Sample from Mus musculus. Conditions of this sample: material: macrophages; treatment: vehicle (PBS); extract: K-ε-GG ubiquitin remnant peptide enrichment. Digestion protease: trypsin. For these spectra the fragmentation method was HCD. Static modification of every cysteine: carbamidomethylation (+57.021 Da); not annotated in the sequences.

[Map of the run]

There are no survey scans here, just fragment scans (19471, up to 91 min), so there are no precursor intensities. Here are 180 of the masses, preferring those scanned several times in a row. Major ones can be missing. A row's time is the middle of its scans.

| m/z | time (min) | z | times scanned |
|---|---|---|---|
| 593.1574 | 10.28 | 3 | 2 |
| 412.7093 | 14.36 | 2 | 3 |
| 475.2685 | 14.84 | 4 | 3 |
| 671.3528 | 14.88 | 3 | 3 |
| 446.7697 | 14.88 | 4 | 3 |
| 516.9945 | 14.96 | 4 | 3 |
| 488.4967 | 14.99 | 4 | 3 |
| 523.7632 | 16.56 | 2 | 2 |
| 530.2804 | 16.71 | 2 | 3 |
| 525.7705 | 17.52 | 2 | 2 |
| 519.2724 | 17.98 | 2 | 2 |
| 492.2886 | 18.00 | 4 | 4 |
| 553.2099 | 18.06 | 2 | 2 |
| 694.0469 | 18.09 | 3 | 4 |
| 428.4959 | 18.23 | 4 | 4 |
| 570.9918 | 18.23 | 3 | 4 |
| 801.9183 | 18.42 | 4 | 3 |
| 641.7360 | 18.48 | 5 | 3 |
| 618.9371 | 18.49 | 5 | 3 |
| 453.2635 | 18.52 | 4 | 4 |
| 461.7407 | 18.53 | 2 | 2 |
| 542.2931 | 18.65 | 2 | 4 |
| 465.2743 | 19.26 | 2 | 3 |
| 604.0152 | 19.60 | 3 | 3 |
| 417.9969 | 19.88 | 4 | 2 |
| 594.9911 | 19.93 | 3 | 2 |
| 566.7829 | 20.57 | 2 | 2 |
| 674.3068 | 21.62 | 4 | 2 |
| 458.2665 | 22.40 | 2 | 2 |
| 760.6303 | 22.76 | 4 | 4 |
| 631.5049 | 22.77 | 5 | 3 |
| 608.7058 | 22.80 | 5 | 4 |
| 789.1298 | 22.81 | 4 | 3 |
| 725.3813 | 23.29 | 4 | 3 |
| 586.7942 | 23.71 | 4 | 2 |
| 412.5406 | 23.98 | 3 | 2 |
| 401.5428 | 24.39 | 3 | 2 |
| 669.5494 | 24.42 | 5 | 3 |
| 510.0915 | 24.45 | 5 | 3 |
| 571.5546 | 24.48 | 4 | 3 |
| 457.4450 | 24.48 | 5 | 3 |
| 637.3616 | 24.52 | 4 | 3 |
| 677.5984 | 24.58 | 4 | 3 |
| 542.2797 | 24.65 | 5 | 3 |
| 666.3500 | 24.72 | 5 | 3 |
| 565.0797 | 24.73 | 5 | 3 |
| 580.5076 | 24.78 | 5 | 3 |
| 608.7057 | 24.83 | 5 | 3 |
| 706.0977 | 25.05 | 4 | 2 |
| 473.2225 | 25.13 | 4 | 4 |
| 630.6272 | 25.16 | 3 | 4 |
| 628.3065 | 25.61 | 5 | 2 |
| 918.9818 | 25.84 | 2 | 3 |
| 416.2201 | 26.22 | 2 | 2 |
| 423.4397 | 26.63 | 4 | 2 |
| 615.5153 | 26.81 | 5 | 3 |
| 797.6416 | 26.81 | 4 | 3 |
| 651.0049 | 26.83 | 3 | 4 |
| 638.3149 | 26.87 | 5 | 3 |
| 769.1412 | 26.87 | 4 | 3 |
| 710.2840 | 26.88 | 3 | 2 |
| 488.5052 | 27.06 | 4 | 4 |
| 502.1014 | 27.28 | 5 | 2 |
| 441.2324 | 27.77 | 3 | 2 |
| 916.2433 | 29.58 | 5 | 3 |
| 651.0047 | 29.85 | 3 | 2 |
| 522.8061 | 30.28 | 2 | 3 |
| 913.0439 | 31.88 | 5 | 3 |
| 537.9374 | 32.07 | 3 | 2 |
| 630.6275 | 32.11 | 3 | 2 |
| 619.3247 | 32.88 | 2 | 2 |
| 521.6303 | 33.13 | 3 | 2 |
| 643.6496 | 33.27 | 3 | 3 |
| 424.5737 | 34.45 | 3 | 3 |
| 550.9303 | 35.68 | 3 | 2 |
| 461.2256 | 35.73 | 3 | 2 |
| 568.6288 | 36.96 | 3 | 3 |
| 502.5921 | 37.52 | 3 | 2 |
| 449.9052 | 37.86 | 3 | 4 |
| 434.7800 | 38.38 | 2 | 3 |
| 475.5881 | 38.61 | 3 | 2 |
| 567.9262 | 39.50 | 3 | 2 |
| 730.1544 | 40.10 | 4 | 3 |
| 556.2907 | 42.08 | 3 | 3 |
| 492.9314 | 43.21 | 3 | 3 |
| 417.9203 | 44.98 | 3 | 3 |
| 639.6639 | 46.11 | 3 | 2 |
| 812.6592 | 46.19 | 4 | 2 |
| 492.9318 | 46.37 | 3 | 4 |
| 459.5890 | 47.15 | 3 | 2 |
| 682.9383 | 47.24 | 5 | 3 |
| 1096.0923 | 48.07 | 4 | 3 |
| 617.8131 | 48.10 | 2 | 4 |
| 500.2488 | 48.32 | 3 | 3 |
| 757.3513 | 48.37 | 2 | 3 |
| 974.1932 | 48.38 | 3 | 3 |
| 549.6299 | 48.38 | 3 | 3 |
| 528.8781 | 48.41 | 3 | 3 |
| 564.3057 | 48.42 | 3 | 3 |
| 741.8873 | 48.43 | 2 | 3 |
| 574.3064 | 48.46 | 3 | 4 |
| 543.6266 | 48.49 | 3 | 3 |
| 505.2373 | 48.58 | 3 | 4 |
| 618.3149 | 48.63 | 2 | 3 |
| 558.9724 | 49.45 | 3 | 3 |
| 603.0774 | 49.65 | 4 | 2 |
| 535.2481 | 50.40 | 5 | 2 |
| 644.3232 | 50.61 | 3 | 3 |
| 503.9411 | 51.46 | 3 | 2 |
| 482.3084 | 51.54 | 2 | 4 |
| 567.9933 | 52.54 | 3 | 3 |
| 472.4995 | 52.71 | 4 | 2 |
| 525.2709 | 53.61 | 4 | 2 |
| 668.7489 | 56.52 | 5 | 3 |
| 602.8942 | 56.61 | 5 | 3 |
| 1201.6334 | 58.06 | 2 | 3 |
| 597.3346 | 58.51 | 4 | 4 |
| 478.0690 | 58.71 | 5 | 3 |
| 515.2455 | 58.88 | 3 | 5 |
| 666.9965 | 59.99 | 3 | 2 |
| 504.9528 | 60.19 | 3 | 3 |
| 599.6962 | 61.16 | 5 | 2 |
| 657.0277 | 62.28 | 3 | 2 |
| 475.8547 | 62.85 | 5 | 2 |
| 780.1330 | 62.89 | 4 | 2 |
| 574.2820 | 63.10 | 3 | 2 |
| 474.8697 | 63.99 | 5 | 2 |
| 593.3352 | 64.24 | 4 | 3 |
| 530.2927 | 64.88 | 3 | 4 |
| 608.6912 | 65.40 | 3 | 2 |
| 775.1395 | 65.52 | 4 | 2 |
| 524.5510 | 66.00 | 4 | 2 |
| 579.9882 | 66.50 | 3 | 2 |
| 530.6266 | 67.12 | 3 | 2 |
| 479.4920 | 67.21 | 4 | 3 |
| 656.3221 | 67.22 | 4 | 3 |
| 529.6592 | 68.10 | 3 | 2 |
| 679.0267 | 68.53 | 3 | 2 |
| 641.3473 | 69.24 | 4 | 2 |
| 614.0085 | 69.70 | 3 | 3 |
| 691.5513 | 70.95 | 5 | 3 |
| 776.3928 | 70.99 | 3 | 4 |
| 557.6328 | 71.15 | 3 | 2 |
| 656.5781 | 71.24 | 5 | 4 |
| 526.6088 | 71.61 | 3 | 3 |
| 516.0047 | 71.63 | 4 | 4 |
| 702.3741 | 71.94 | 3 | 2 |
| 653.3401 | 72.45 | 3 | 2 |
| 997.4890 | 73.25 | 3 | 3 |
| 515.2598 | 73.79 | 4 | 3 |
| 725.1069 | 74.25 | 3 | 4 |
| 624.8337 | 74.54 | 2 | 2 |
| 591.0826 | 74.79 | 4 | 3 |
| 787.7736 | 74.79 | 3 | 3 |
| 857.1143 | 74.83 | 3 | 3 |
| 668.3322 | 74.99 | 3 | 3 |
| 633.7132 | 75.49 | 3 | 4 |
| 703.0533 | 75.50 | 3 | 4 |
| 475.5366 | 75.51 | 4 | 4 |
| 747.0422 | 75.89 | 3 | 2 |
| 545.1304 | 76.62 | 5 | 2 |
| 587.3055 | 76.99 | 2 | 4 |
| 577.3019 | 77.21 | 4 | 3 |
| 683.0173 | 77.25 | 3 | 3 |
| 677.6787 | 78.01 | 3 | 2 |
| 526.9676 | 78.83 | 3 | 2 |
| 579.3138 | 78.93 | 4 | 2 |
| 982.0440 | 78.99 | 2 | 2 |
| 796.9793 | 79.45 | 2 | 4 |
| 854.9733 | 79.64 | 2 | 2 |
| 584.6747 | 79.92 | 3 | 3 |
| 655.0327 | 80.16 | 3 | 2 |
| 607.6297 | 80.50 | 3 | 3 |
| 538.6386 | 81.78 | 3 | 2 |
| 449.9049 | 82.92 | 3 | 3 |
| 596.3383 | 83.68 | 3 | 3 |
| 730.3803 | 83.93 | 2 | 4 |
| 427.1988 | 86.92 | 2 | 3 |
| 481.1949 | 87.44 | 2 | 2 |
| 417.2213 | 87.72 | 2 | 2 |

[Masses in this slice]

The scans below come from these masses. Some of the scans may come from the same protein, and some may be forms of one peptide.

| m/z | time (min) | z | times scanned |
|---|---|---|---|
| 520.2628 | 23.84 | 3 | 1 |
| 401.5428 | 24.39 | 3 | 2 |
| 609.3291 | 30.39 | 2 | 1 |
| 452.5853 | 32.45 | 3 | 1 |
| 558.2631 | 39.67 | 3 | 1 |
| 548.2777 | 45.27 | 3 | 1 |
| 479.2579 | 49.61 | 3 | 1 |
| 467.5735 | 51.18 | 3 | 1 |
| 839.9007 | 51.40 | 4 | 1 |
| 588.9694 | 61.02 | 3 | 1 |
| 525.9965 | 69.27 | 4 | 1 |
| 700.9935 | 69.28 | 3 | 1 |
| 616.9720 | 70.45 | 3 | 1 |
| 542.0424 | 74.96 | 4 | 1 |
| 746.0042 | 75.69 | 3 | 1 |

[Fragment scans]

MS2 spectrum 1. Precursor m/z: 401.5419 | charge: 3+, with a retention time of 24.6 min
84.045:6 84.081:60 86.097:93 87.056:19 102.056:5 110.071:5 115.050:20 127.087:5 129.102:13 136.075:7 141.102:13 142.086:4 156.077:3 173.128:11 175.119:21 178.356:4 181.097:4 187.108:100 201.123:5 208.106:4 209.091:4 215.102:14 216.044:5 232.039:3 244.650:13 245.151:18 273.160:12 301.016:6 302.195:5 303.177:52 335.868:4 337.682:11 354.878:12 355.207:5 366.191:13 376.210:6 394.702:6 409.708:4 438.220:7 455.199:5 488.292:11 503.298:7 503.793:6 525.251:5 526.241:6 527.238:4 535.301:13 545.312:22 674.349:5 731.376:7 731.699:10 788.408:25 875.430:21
Candidate sequences: {"DVLSGGEK[GG]QR": 0.99}
Protein: ATP-binding cassette sub-family D member 1 (Abcd1, P48410) (or a close relative)
Annotation: y1 (175.119), y2 (303.177), y3 (545.312), y3²⁺ (273.160), y4 (674.349), y4²⁺ (337.682), y5 (731.376), y5²⁺ (366.191), y6 (788.408), y6²⁺ (394.702), y7 (875.430), y7²⁺ (438.220), b2 (215.102), a2 (187.108), int(GG-CO) (87.056), int(GG) (115.050), int(LS-CO) (173.128), int(LS) (201.123), imm E-H2O (84.045), imm L/I (86.097), imm E (102.056)

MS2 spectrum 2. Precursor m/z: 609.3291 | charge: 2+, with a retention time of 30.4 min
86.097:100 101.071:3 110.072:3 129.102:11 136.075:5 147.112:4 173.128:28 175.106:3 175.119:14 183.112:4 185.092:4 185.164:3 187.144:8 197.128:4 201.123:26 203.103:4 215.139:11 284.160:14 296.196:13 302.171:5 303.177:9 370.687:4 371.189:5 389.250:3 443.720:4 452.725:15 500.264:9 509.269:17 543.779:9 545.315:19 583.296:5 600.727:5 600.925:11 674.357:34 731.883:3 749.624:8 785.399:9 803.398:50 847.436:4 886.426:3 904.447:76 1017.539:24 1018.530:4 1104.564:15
Candidate sequences: {"LSLTEEK[GG]QR": 0.99}
Protein: ATP-binding cassette sub-family D member 1 (Abcd1, P48410)
Annotation: y1 (175.119), y2 (303.177), y3 (545.315), y4 (674.357), y5 (803.398), y6 (904.447), y6²⁺ (452.725), y7 (1017.539), y7²⁺ (509.269), y8 (1104.564), b2 (201.123), y6-H2O²⁺ (443.720), y7-H2O²⁺ (500.264), y8-H2O²⁺ (543.779), b2-H2O (183.112), b3-H2O (296.196), a2 (173.128), int(LT-CO) (187.144), int(LT-H2O) (197.128), int(LT) (215.139), int(SLT-H2O) (284.160), int(SLT) (302.171), imm L/I (86.097), imm Q (101.071)

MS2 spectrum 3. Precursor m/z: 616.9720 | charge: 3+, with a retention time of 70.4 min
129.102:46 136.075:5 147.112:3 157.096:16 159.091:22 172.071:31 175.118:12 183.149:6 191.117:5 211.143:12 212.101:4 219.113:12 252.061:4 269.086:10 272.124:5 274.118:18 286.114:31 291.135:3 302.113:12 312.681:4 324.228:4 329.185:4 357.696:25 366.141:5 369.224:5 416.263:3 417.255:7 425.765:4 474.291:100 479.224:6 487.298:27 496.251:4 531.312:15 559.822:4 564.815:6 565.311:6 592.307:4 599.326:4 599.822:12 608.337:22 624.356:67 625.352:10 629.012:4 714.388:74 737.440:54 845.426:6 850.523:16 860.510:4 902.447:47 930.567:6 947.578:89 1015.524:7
Candidate sequences: {"GVDWFASAIGMPAEK[GG]R": 0.99}
Protein: Major facilitator superfamily domain-containing protein 10 (Mfsd10, Q9D2V8)
Annotation: y1 (175.118), y2 (417.255), y5 (714.388), y5²⁺ (357.696), y6 (845.426), y7 (902.447), y8 (1015.524), b2 (157.096), b3 (272.124), y4-H2O (599.326), a2 (129.102), imm W (159.091)

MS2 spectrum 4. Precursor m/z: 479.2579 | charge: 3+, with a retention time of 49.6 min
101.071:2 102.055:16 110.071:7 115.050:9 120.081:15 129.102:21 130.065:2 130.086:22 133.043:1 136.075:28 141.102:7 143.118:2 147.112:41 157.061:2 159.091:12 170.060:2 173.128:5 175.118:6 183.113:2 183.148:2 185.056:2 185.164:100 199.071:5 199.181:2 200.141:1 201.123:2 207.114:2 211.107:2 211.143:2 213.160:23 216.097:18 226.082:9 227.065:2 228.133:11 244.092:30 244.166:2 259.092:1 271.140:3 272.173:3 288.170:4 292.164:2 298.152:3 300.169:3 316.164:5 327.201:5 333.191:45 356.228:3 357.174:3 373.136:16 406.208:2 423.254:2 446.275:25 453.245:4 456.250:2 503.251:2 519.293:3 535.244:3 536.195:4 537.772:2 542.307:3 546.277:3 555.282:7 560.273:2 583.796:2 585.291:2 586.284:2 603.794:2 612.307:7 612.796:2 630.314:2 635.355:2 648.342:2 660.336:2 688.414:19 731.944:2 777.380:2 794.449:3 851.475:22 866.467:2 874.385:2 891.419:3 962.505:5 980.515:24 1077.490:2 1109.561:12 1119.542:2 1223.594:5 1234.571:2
Candidate sequences: {"VINEEYK[GG]IWK": 0.99}
Protein: Histone-binding protein RBBP7 (Rbbp7, Q60973) (or a close relative)
Annotation: y1 (147.112), y2 (333.191), y3 (446.275), y4 (688.414), y5 (851.475), y6 (980.515), y7 (1109.561), y7²⁺ (555.282), y8 (1223.594), y8²⁺ (612.307), b2 (213.160), b3 (327.201), b4 (456.250), b5 (585.291), y1-H2O (129.102), y1-NH3 (130.086), y2-NH3 (316.164), y6-H2O (962.505), y7-H2O²⁺ (546.277), y8-NH3²⁺ (603.794), y9-NH3²⁺ (660.336), a2 (185.164), int(IN-CO) (200.141), int(NE-CO) (216.097), int(NE-H2O) (226.082), int(IN) (228.133), int(NE) (244.092), int(EE) (259.092), int(IW-CO) (272.173), int(IW) (300.169), int(K[GG]I) (356.228), int(INE) (357.174), int(NEE) (373.136), int(YK[GG]) (406.208), int(YK[GG]I) (519.293), int(NEEY) (536.195), int(K[GG]IW) (542.307), imm E (102.055), imm Y (136.075), imm W (159.091)

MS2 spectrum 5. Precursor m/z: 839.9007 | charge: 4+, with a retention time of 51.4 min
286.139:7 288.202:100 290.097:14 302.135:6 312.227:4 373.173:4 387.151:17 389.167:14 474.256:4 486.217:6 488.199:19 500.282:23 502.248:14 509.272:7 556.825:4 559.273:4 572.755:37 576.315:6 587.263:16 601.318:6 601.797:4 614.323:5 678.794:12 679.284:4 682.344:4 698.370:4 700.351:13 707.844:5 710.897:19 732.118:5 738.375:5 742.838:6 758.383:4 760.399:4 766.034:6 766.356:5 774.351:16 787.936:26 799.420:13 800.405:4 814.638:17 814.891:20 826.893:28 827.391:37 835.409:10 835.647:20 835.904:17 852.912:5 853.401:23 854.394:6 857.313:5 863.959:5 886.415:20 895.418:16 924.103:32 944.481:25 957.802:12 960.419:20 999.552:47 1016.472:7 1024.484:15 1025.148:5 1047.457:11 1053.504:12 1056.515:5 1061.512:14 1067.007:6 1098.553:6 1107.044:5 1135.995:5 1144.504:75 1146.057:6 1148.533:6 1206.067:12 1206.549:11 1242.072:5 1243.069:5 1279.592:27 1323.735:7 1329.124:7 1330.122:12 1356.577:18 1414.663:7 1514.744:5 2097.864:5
Candidate sequences: {"TPSSDVLVFDYTK[GG]HPAKPDPSGECNPDLR": 0.99}
Protein: Histone-binding protein RBBP7 (Rbbp7, Q60973)
Annotation: y2 (288.202), y4 (500.282), y5 (614.323), y6 (774.351), y8 (960.419), y9 (1047.457), y10 (1144.504), y10²⁺ (572.755), y12 (1356.577), y12²⁺ (678.794), y13²⁺ (742.838), y15²⁺ (826.893), y16²⁺ (895.418), y17²⁺ (1016.472), y18²⁺ (1067.007), y19²⁺ (1148.533), y19³⁺ (766.034), y20²⁺ (1206.067), y21²⁺ (1279.592), y21³⁺ (853.401), y22²⁺ (1329.124), y22³⁺ (886.415), y23³⁺ (924.103), y26³⁺ (1024.484), y27³⁺ (1053.504), y28⁴⁺ (814.638), b3 (286.139), b4 (373.173), b5 (488.199), b6 (587.263), b7 (700.351), b8 (799.420), b10 (1061.512), b14²⁺ (852.912), b19²⁺ (1107.044), b19³⁺ (738.375), b7-H2O (682.344), b11-H2O (1206.549), b19-NH3²⁺ (1098.553), a6 (559.273), p-H2O⁴⁺ (835.409), p-NH3⁴⁺ (835.647), int(SSD) (290.097), int(SDV) (302.135), int(VLV) (312.227), int(PSSD) (387.151), int(SSDV) (389.167), int(PSSDV) (486.217), int(PAKPD) (509.272), y28⁴⁺ isotope (814.891), y15²⁺ isotope (827.391), p-NH3⁴⁺ isotope (835.904)

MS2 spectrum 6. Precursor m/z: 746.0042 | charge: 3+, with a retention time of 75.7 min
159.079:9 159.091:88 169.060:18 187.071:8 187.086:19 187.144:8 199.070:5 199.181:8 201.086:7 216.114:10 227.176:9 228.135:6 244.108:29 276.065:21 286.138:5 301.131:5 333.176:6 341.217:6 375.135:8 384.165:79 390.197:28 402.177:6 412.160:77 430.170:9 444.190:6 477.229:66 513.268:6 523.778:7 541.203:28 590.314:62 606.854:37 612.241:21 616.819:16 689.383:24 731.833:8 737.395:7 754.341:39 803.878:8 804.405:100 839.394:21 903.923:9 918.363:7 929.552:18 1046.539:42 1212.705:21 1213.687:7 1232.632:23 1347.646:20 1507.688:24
Candidate sequences: {"EGGWEAVCDWK[GG]DVLSGGEK": 0.99}
Protein: ATP-binding cassette sub-family D member 1 (Abcd1, P48410)
Annotation: y3 (333.176), y4 (390.197), y5 (477.229), y6 (590.314), y7 (689.383), y8 (804.405), y9 (1046.539), y9²⁺ (523.778), y10 (1232.632), y10²⁺ (616.819), y11 (1347.646), y12 (1507.688), y12²⁺ (754.341), y13²⁺ (803.878), y14²⁺ (839.394), y15²⁺ (903.923), b2 (187.071), b4 (430.170), y4-NH3²⁺ (187.086), b2-H2O (169.060), b4-H2O (412.160), b5-H2O (541.203), b6-H2O (612.241), a2 (159.079), a4 (402.177), int(EA) (201.086), int(GW-CO) (216.114), int(GW) (244.108), int(CD) (276.065), int(GGW) (301.131), int(VCD) (375.135), int(GWEA) (444.190), imm W (159.091)

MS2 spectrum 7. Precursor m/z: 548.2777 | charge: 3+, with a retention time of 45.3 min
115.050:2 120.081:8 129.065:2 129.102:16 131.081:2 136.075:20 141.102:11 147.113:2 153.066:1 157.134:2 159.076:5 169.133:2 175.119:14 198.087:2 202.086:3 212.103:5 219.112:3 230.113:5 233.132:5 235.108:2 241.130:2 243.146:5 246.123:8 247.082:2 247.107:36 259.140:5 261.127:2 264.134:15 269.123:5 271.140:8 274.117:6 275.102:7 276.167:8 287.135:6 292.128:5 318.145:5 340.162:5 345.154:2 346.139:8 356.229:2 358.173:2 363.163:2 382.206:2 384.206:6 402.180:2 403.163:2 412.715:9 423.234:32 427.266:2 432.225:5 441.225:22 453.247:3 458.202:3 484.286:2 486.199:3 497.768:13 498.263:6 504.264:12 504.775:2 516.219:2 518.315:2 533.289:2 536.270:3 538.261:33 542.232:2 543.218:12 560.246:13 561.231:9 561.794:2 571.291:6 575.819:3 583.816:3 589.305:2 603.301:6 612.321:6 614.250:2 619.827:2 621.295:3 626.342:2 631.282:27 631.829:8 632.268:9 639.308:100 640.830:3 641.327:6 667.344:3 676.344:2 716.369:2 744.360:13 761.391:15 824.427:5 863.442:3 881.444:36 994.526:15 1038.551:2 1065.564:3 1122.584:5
Candidate sequences: {"QYAGTGALK[GG]TDFTR": 0.99}
Protein: Phosphatidylinositol-3-phosphatase SAC1 (Sacm1l, Q9EP69)
Annotation: y1 (175.119), y2 (276.167), y3 (423.234), y4 (538.261), y5 (639.308), y6 (881.444), y6²⁺ (441.225), y7 (994.526), y7²⁺ (497.768), y8 (1065.564), y8²⁺ (533.289), y9 (1122.584), y9²⁺ (561.794), y10²⁺ (612.321), y11²⁺ (640.830), y12²⁺ (676.344), b2 (292.128), b3 (363.163), y2-NH3 (259.140), y5-H2O (621.295), y6-H2O (863.442), y6-H2O²⁺ (432.225), y11-H2O²⁺ (631.829), y12-H2O²⁺ (667.344), b2-H2O (274.117), b2-NH3 (275.102), b3-H2O (345.154), b3-NH3 (346.139), b4-H2O (402.180), b4-NH3 (403.163), b6-H2O (560.246), b6-NH3 (561.231), b7-H2O (631.282), b7-NH3 (632.268), b8-H2O (744.360), a2 (264.134), int(AG) (129.065), int(GT-CO) (131.081), int(GT) (159.076), int(AGT-H2O) (212.103), int(AGT) (230.113), int(YA) (235.108), int(AGTG) (287.135), int(LK[GG]) (356.229), int(ALK[GG]) (427.266), int(GALK[GG]) (484.286), imm F (120.081), imm Y (136.075)

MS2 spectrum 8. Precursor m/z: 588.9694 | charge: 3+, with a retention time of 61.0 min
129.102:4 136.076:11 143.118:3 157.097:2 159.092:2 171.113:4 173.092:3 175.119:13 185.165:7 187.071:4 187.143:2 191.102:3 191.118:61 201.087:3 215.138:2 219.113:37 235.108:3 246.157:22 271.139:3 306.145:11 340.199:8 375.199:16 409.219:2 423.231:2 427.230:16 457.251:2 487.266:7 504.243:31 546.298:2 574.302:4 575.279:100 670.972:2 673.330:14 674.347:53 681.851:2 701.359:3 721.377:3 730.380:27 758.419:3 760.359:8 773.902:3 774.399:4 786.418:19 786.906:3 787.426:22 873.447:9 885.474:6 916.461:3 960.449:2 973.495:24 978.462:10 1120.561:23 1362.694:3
Candidate sequences: {"AFSPK[GG]FGELVAEEAR": 0.99}
Protein: ATP-binding cassette sub-family D member 1 (Abcd1, P48410)
Annotation: y1 (175.119), y2 (246.157), y3 (375.199), y4 (504.243), y5 (575.279), y6 (674.347), y7 (787.426), y9 (973.495), y10 (1120.561), y11 (1362.694), y11²⁺ (681.851), y12²⁺ (730.380), y13²⁺ (773.902), b2 (219.113), b3 (306.145), b8 (978.462), y12-H2O²⁺ (721.377), b6-H2O (774.399), b8-H2O (960.449), a2 (191.118), int(VA-CO) (143.118), int(VA) (171.113), int(AE-CO) (173.092), int(GE) (187.071), int(AE) (201.087), int(FS) (235.108), int(PK[GG]) (340.199), int(SPK[GG]-H2O) (409.219), int(SPK[GG]) (427.230), int(PK[GG]F) (487.266), int(FSPK[GG]) (574.302), int(PK[GG]FGE) (673.330), int(PK[GG]FGEL) (786.418)

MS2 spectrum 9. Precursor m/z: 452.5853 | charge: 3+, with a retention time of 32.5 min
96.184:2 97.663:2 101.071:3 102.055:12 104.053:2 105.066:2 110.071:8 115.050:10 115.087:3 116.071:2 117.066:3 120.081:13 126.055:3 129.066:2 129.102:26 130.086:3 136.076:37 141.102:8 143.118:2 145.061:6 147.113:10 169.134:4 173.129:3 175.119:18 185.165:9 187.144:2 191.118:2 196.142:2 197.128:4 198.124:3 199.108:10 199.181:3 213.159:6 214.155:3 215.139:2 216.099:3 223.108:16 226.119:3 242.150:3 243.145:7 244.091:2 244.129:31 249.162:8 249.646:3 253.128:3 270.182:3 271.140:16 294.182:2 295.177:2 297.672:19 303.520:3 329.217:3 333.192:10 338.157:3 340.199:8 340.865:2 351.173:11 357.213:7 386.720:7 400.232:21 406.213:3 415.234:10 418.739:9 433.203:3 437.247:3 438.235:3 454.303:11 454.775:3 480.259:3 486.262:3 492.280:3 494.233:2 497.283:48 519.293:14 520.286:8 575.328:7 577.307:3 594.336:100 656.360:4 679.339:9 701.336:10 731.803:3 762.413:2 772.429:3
Candidate sequences: {"SGVLYK[GG]PPPQR": 0.99}
Protein: ATP-binding cassette sub-family D member 1 (Abcd1, P48410)
Annotation: y1 (175.119), y3 (400.232), y4 (497.283), y5 (594.336), y5²⁺ (297.672), y6²⁺ (418.739), b2 (145.061), b3 (244.129), b4 (357.213), b6 (762.413), y4-NH3 (480.259), y5-NH3 (577.307), b3-H2O (226.119), a2 (117.066), a4 (329.217), int(VL-CO) (185.165), int(VL) (213.159), int(GVL) (270.182), int(K[GG]P) (340.199), int(LYK[GG]) (519.293), imm Q (101.071), imm Y (136.076)

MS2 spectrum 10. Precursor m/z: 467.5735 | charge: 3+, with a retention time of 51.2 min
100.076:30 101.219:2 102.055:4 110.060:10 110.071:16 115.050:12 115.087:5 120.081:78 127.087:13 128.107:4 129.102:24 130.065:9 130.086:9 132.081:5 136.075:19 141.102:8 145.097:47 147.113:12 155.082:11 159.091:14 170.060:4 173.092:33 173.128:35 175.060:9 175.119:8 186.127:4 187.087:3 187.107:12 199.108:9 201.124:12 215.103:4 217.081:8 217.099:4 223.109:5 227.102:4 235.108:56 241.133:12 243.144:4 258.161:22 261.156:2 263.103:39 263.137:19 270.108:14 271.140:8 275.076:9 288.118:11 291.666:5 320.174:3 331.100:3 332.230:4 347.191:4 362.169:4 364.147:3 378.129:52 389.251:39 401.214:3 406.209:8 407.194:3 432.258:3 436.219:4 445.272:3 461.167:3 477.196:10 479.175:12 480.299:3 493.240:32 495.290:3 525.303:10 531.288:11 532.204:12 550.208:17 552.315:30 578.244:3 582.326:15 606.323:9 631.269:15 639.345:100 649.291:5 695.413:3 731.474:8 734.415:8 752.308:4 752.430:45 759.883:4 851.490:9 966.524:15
Candidate sequences: {"ATDFDVLSYK[GG]K": 0.99}
Protein: Phosphatidylinositol-3-phosphatase SAC1 (Sacm1l, Q9EP69)
Annotation: y1 (147.113), y2 (389.251), y3 (552.315), y4 (639.345), y4²⁺ (320.174), y5 (752.430), y6 (851.490), y7 (966.524), b2 (173.092), b3 (288.118), b5 (550.208), y1-H2O (129.102), y1-NH3 (130.086), y5-H2O (734.415), b2-H2O (155.082), b3-H2O (270.108), b5-H2O (532.204), b6-H2O (631.269), a2 (145.097), int(LS-CO) (173.128), int(DV-CO) (187.107), int(LS) (201.124), int(DV) (215.103), int(TD) (217.081), int(DF-CO) (235.108), int(DF) (263.103), int(FDV) (362.169), int(TDF) (364.147), int(DFD) (378.129), int(YK[GG]) (406.209), int(DFDV) (477.196), int(TDFD) (479.175), int(SYK[GG]) (493.240), int(LSYK[GG]) (606.323), imm F (120.081), imm Y (136.075)

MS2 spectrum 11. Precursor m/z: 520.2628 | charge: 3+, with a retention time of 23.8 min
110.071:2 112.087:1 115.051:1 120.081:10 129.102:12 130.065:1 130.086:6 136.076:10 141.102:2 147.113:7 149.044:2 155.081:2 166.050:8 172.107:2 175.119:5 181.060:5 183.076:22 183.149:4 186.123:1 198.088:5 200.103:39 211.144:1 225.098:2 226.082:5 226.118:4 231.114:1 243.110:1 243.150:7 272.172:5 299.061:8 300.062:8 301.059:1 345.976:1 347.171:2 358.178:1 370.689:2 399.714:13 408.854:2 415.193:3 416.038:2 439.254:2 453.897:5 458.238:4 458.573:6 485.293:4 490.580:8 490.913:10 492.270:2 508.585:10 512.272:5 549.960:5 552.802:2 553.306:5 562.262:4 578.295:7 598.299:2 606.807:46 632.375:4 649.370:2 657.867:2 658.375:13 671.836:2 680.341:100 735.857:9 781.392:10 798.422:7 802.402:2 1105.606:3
Candidate sequences: {"AQFGDK[GG]PSEGRPR": 0.99}
Protein: DNA-directed RNA polymerases I, II, and III subunit RPABC1 (Polr2e, Q80UW8)
Annotation: y1 (175.119), y2 (272.172), y4 (485.293), y4²⁺ (243.150), y7 (798.422), y7²⁺ (399.714), y9²⁺ (578.295), y10²⁺ (606.807), y11²⁺ (680.341), y11³⁺ (453.897), b2 (200.103), b3 (347.171), y7-NH3 (781.392), y8-NH3²⁺ (512.272), y10-NH3²⁺ (598.299), y12-NH3²⁺ (735.857), b2-NH3 (183.076), a2 (172.107), int(GDK[GG]) (415.193), int(FGDK[GG]) (562.262), imm R-NH3 (112.087), imm F (120.081)

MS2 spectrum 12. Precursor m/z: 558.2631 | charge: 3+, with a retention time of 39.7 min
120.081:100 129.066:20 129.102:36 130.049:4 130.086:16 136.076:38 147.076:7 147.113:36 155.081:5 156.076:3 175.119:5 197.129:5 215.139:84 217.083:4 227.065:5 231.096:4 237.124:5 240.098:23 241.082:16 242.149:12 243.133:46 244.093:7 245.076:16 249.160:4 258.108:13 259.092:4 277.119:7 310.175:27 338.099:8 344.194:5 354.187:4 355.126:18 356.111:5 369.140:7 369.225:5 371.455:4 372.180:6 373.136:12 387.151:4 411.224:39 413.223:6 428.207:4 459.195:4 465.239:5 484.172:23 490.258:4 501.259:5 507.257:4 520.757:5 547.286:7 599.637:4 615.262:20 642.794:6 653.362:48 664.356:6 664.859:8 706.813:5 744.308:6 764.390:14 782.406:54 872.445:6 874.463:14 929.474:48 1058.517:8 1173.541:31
Candidate sequences: {"LEEQDEFEK[GG]TYK": 0.99}
Protein: Phosphatidylinositol-3-phosphatase SAC1 (Sacm1l, Q9EP69)
Annotation: y1 (147.113), y2 (310.175), y3 (411.224), y4 (653.362), y5 (782.406), y6 (929.474), y6²⁺ (465.239), y7 (1058.517), y8 (1173.541), b2 (243.133), b3 (372.180), b5 (615.262), b6 (744.308), y1-H2O (129.102), y1-NH3 (130.086), y2-NH3²⁺ (147.076), y5-H2O (764.390), y7-H2O²⁺ (520.757), y9-NH3²⁺ (642.794), y10-H2O²⁺ (706.813), a2 (215.139), int(DE-CO) (217.083), int(DE-H2O) (227.065), int(EE-CO) (231.096), int(EQ-H2O) (240.098), int(EE-H2O) (241.082), int(QD) (244.093), int(DE) (245.076), int(EQ) (258.108), int(EE) (259.092), int(EF) (277.119), int(K[GG]T) (344.194), int(EQD-H2O) (355.126), int(EEQ-H2O) (369.140), int(EQD) (373.136), int(EEQ) (387.151), int(K[GG]TY) (507.257), imm F (120.081), imm Y (136.076)

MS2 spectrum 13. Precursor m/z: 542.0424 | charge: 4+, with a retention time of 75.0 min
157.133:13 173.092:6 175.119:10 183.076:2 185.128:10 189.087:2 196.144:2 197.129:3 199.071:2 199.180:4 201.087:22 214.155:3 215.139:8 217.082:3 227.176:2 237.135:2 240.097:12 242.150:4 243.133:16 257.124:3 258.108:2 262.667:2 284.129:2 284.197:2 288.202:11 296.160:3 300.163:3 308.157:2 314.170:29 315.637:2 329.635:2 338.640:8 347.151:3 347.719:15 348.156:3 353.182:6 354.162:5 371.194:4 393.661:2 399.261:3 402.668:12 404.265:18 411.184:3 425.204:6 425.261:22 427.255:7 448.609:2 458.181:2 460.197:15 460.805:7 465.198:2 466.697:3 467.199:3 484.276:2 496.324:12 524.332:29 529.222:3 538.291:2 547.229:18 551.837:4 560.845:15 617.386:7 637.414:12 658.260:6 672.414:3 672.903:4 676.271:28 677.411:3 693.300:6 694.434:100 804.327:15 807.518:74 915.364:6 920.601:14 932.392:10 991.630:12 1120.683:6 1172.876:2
Candidate sequences: {"K[GG]GCSEQQLEAILGIVHLR": 0.99}
Protein: ATP-binding cassette sub-family D member 1 (Abcd1, P48410)
Annotation: y1 (175.119), y2 (288.202), y3 (425.261), y4 (524.332), y4²⁺ (262.667), y5 (637.414), y6 (694.434), y6²⁺ (347.719), y7 (807.518), y7²⁺ (404.265), y8 (920.601), y8²⁺ (460.805), y9²⁺ (496.324), y10 (1120.683), y10²⁺ (560.845), y11²⁺ (617.386), b2 (300.163), b3 (460.197), b4 (547.229), b5 (676.271), b5²⁺ (338.640), b6 (804.327), b6²⁺ (402.668), b7 (932.392), b7²⁺ (466.697), y6-NH3 (677.411), y10-H2O²⁺ (551.837), y12-H2O²⁺ (672.414), y12-NH3²⁺ (672.903), b4-H2O (529.222), b5-H2O (658.260), b5-H2O²⁺ (329.635), b6-H2O²⁺ (393.661), b7-NH3 (915.364), b7-NH3²⁺ (458.181), int(AI-CO) (157.133), int(EA-CO) (173.092), int(EA-H2O) (183.076), int(AI) (185.128), int(SE-CO) (189.087), int(SE-H2O) (199.071), int(IL-CO) (199.180), int(EA) (201.087), int(QL-CO) (214.155), int(LE-CO) (215.139), int(SE) (217.082), int(IL) (227.176), int(VH) (237.135), int(EQ-H2O) (240.097), int(QL) (242.150), int(LE) (243.133), int(QQ) (257.124), int(EQ) (258.108), int(ILG) (284.197), int(LEA-H2O) (296.160), int(LEA) (314.170), int(QLE-H2O) (353.182), int(QLE) (371.194), int(LEAI) (427.255), b7²⁺ isotope (467.199)

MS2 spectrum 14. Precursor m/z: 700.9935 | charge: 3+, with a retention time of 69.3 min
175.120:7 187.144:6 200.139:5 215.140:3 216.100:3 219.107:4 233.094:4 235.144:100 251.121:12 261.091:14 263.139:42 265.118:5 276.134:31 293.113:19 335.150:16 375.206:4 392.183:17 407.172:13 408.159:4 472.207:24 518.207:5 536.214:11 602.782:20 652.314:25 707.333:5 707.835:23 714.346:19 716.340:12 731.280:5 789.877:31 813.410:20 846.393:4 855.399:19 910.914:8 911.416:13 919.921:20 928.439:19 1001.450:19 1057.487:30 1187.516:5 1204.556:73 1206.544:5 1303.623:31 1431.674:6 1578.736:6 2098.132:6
Candidate sequences: {"VYEMFQVFEDVK[GG]HCR": 0.99}
Protein: ATP-binding cassette sub-family D member 1 (Abcd1, P48410)
Annotation: y1 (175.120), y2 (335.150), y3 (472.207), y4 (714.346), y5 (813.410), y6 (928.439), y7 (1057.487), y8 (1204.556), y8²⁺ (602.782), y9 (1303.623), y9²⁺ (652.314), y10 (1431.674), y10²⁺ (716.340), y11 (1578.736), y11²⁺ (789.877), y12²⁺ (855.399), y13²⁺ (919.921), y14²⁺ (1001.450), b2 (263.139), b3 (392.183), y6-NH3 (911.416), y8-NH3 (1187.516), y10-H2O²⁺ (707.333), y10-NH3²⁺ (707.835), y12-H2O²⁺ (846.393), y13-H2O²⁺ (910.914), a2 (235.144), int(EM-CO) (233.094), int(EM) (261.091), int(YE-CO) (265.118), int(FQ) (276.134), int(YE) (293.113), int(FQV) (375.206), int(MFQ) (407.172), int(EMF) (408.159), int(EMFQ) (536.214)

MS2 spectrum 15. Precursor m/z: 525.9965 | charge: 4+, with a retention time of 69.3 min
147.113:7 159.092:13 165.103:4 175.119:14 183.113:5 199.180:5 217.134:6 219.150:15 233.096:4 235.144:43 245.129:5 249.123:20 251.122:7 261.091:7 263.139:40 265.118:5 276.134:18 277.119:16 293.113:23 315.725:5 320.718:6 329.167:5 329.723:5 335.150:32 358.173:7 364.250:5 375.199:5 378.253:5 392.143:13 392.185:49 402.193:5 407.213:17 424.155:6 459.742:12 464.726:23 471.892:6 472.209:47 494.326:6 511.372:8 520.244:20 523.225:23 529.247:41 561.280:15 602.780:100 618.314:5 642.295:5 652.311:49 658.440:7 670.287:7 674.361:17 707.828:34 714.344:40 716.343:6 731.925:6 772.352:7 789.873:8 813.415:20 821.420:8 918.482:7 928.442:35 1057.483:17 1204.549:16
Same neutral mass as scan 14, in a different charge state and at about the same time. The peaks in common include scan 14's y5, y6, y7, y8, y8²⁺, y9²⁺, y10²⁺ and y11²⁺.
Candidate sequences: {"VYEMFQVFEDVK[GG]HCR": 0.99}
Protein: ATP-binding cassette sub-family D member 1 (Abcd1, P48410)
Annotation: y1 (175.119), y2 (335.150), y3 (472.209), y4 (714.344), y5 (813.415), y5²⁺ (407.213), y6 (928.442), y6²⁺ (464.726), y7 (1057.483), y7²⁺ (529.247), y8 (1204.549), y8²⁺ (602.780), y8³⁺ (402.193), y9²⁺ (652.311), y10²⁺ (716.343), y11²⁺ (789.873), b2 (263.139), b3 (392.185), b4 (523.225), b5 (670.287), y7-H2O²⁺ (520.244), y10-NH3²⁺ (707.828), b2-H2O (245.129), a2 (235.144), a5 (642.295), int(EM-CO) (233.096), int(FE-CO) (249.123), int(EM) (261.091), int(YE-CO) (265.118), int(FQ) (276.134), int(FE) (277.119), int(YE) (293.113), int(FED) (392.143), int(YEM) (424.155)

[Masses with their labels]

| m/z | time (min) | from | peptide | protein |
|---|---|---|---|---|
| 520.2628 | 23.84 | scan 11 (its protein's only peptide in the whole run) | AQFGDK[GG]PSEGRPR | Polr2e (rests on one peptide) |
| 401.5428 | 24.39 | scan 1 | DVLSGGEK[GG]QR | Abcd1 (or a close relative) |
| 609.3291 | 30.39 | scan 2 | LSLTEEK[GG]QR | Abcd1 |
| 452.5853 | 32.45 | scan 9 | SGVLYK[GG]PPPQR | Abcd1 |
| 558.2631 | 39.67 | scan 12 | LEEQDEFEK[GG]TYK | Sacm1l |
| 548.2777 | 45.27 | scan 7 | QYAGTGALK[GG]TDFTR | Sacm1l |
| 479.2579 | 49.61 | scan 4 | VINEEYK[GG]IWK | Rbbp7 (or a close relative) |
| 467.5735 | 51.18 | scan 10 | ATDFDVLSYK[GG]K | Sacm1l |
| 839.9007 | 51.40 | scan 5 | TPSSDVLVFDYTK[GG]HPAKPDPSGECNPDLR | Rbbp7 |
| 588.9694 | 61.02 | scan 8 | AFSPK[GG]FGELVAEEAR | Abcd1 |
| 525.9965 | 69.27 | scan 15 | VYEMFQVFEDVK[GG]HCR | Abcd1 |
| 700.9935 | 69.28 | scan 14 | VYEMFQVFEDVK[GG]HCR | Abcd1 |
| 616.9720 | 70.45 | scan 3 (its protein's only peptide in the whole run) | GVDWFASAIGMPAEK[GG]R | Mfsd10 (rests on one peptide) |
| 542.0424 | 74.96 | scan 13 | K[GG]GCSEQQLEAILGIVHLR | Abcd1 |
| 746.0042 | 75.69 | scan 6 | EGGWEAVCDWK[GG]DVLSGGEK | Abcd1 |

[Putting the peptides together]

- Scans 1, 2, 6, 8, 9, 13, 14 and 15: 7 peptides of ATP-binding cassette sub-family D member 1 (Abcd1, P48410). These scans cover residues 260-274, 419-433, 528-538, 569-586, 592-612 and 690-698 of its 736 residues. 1 of the peptides could also come from a close relative.
- Scans 4 and 5: 2 peptides of Histone-binding protein RBBP7 (Rbbp7, Q60973). These scans cover residues 15-24 and 143-171 of its 425 residues. 1 of the peptides could also come from a close relative.
- Scans 7, 10 and 12: 3 peptides of Phosphatidylinositol-3-phosphatase SAC1 (Sacm1l, Q9EP69). These scans cover residues 92-102, 424-435 and 448-461 of its 587 residues.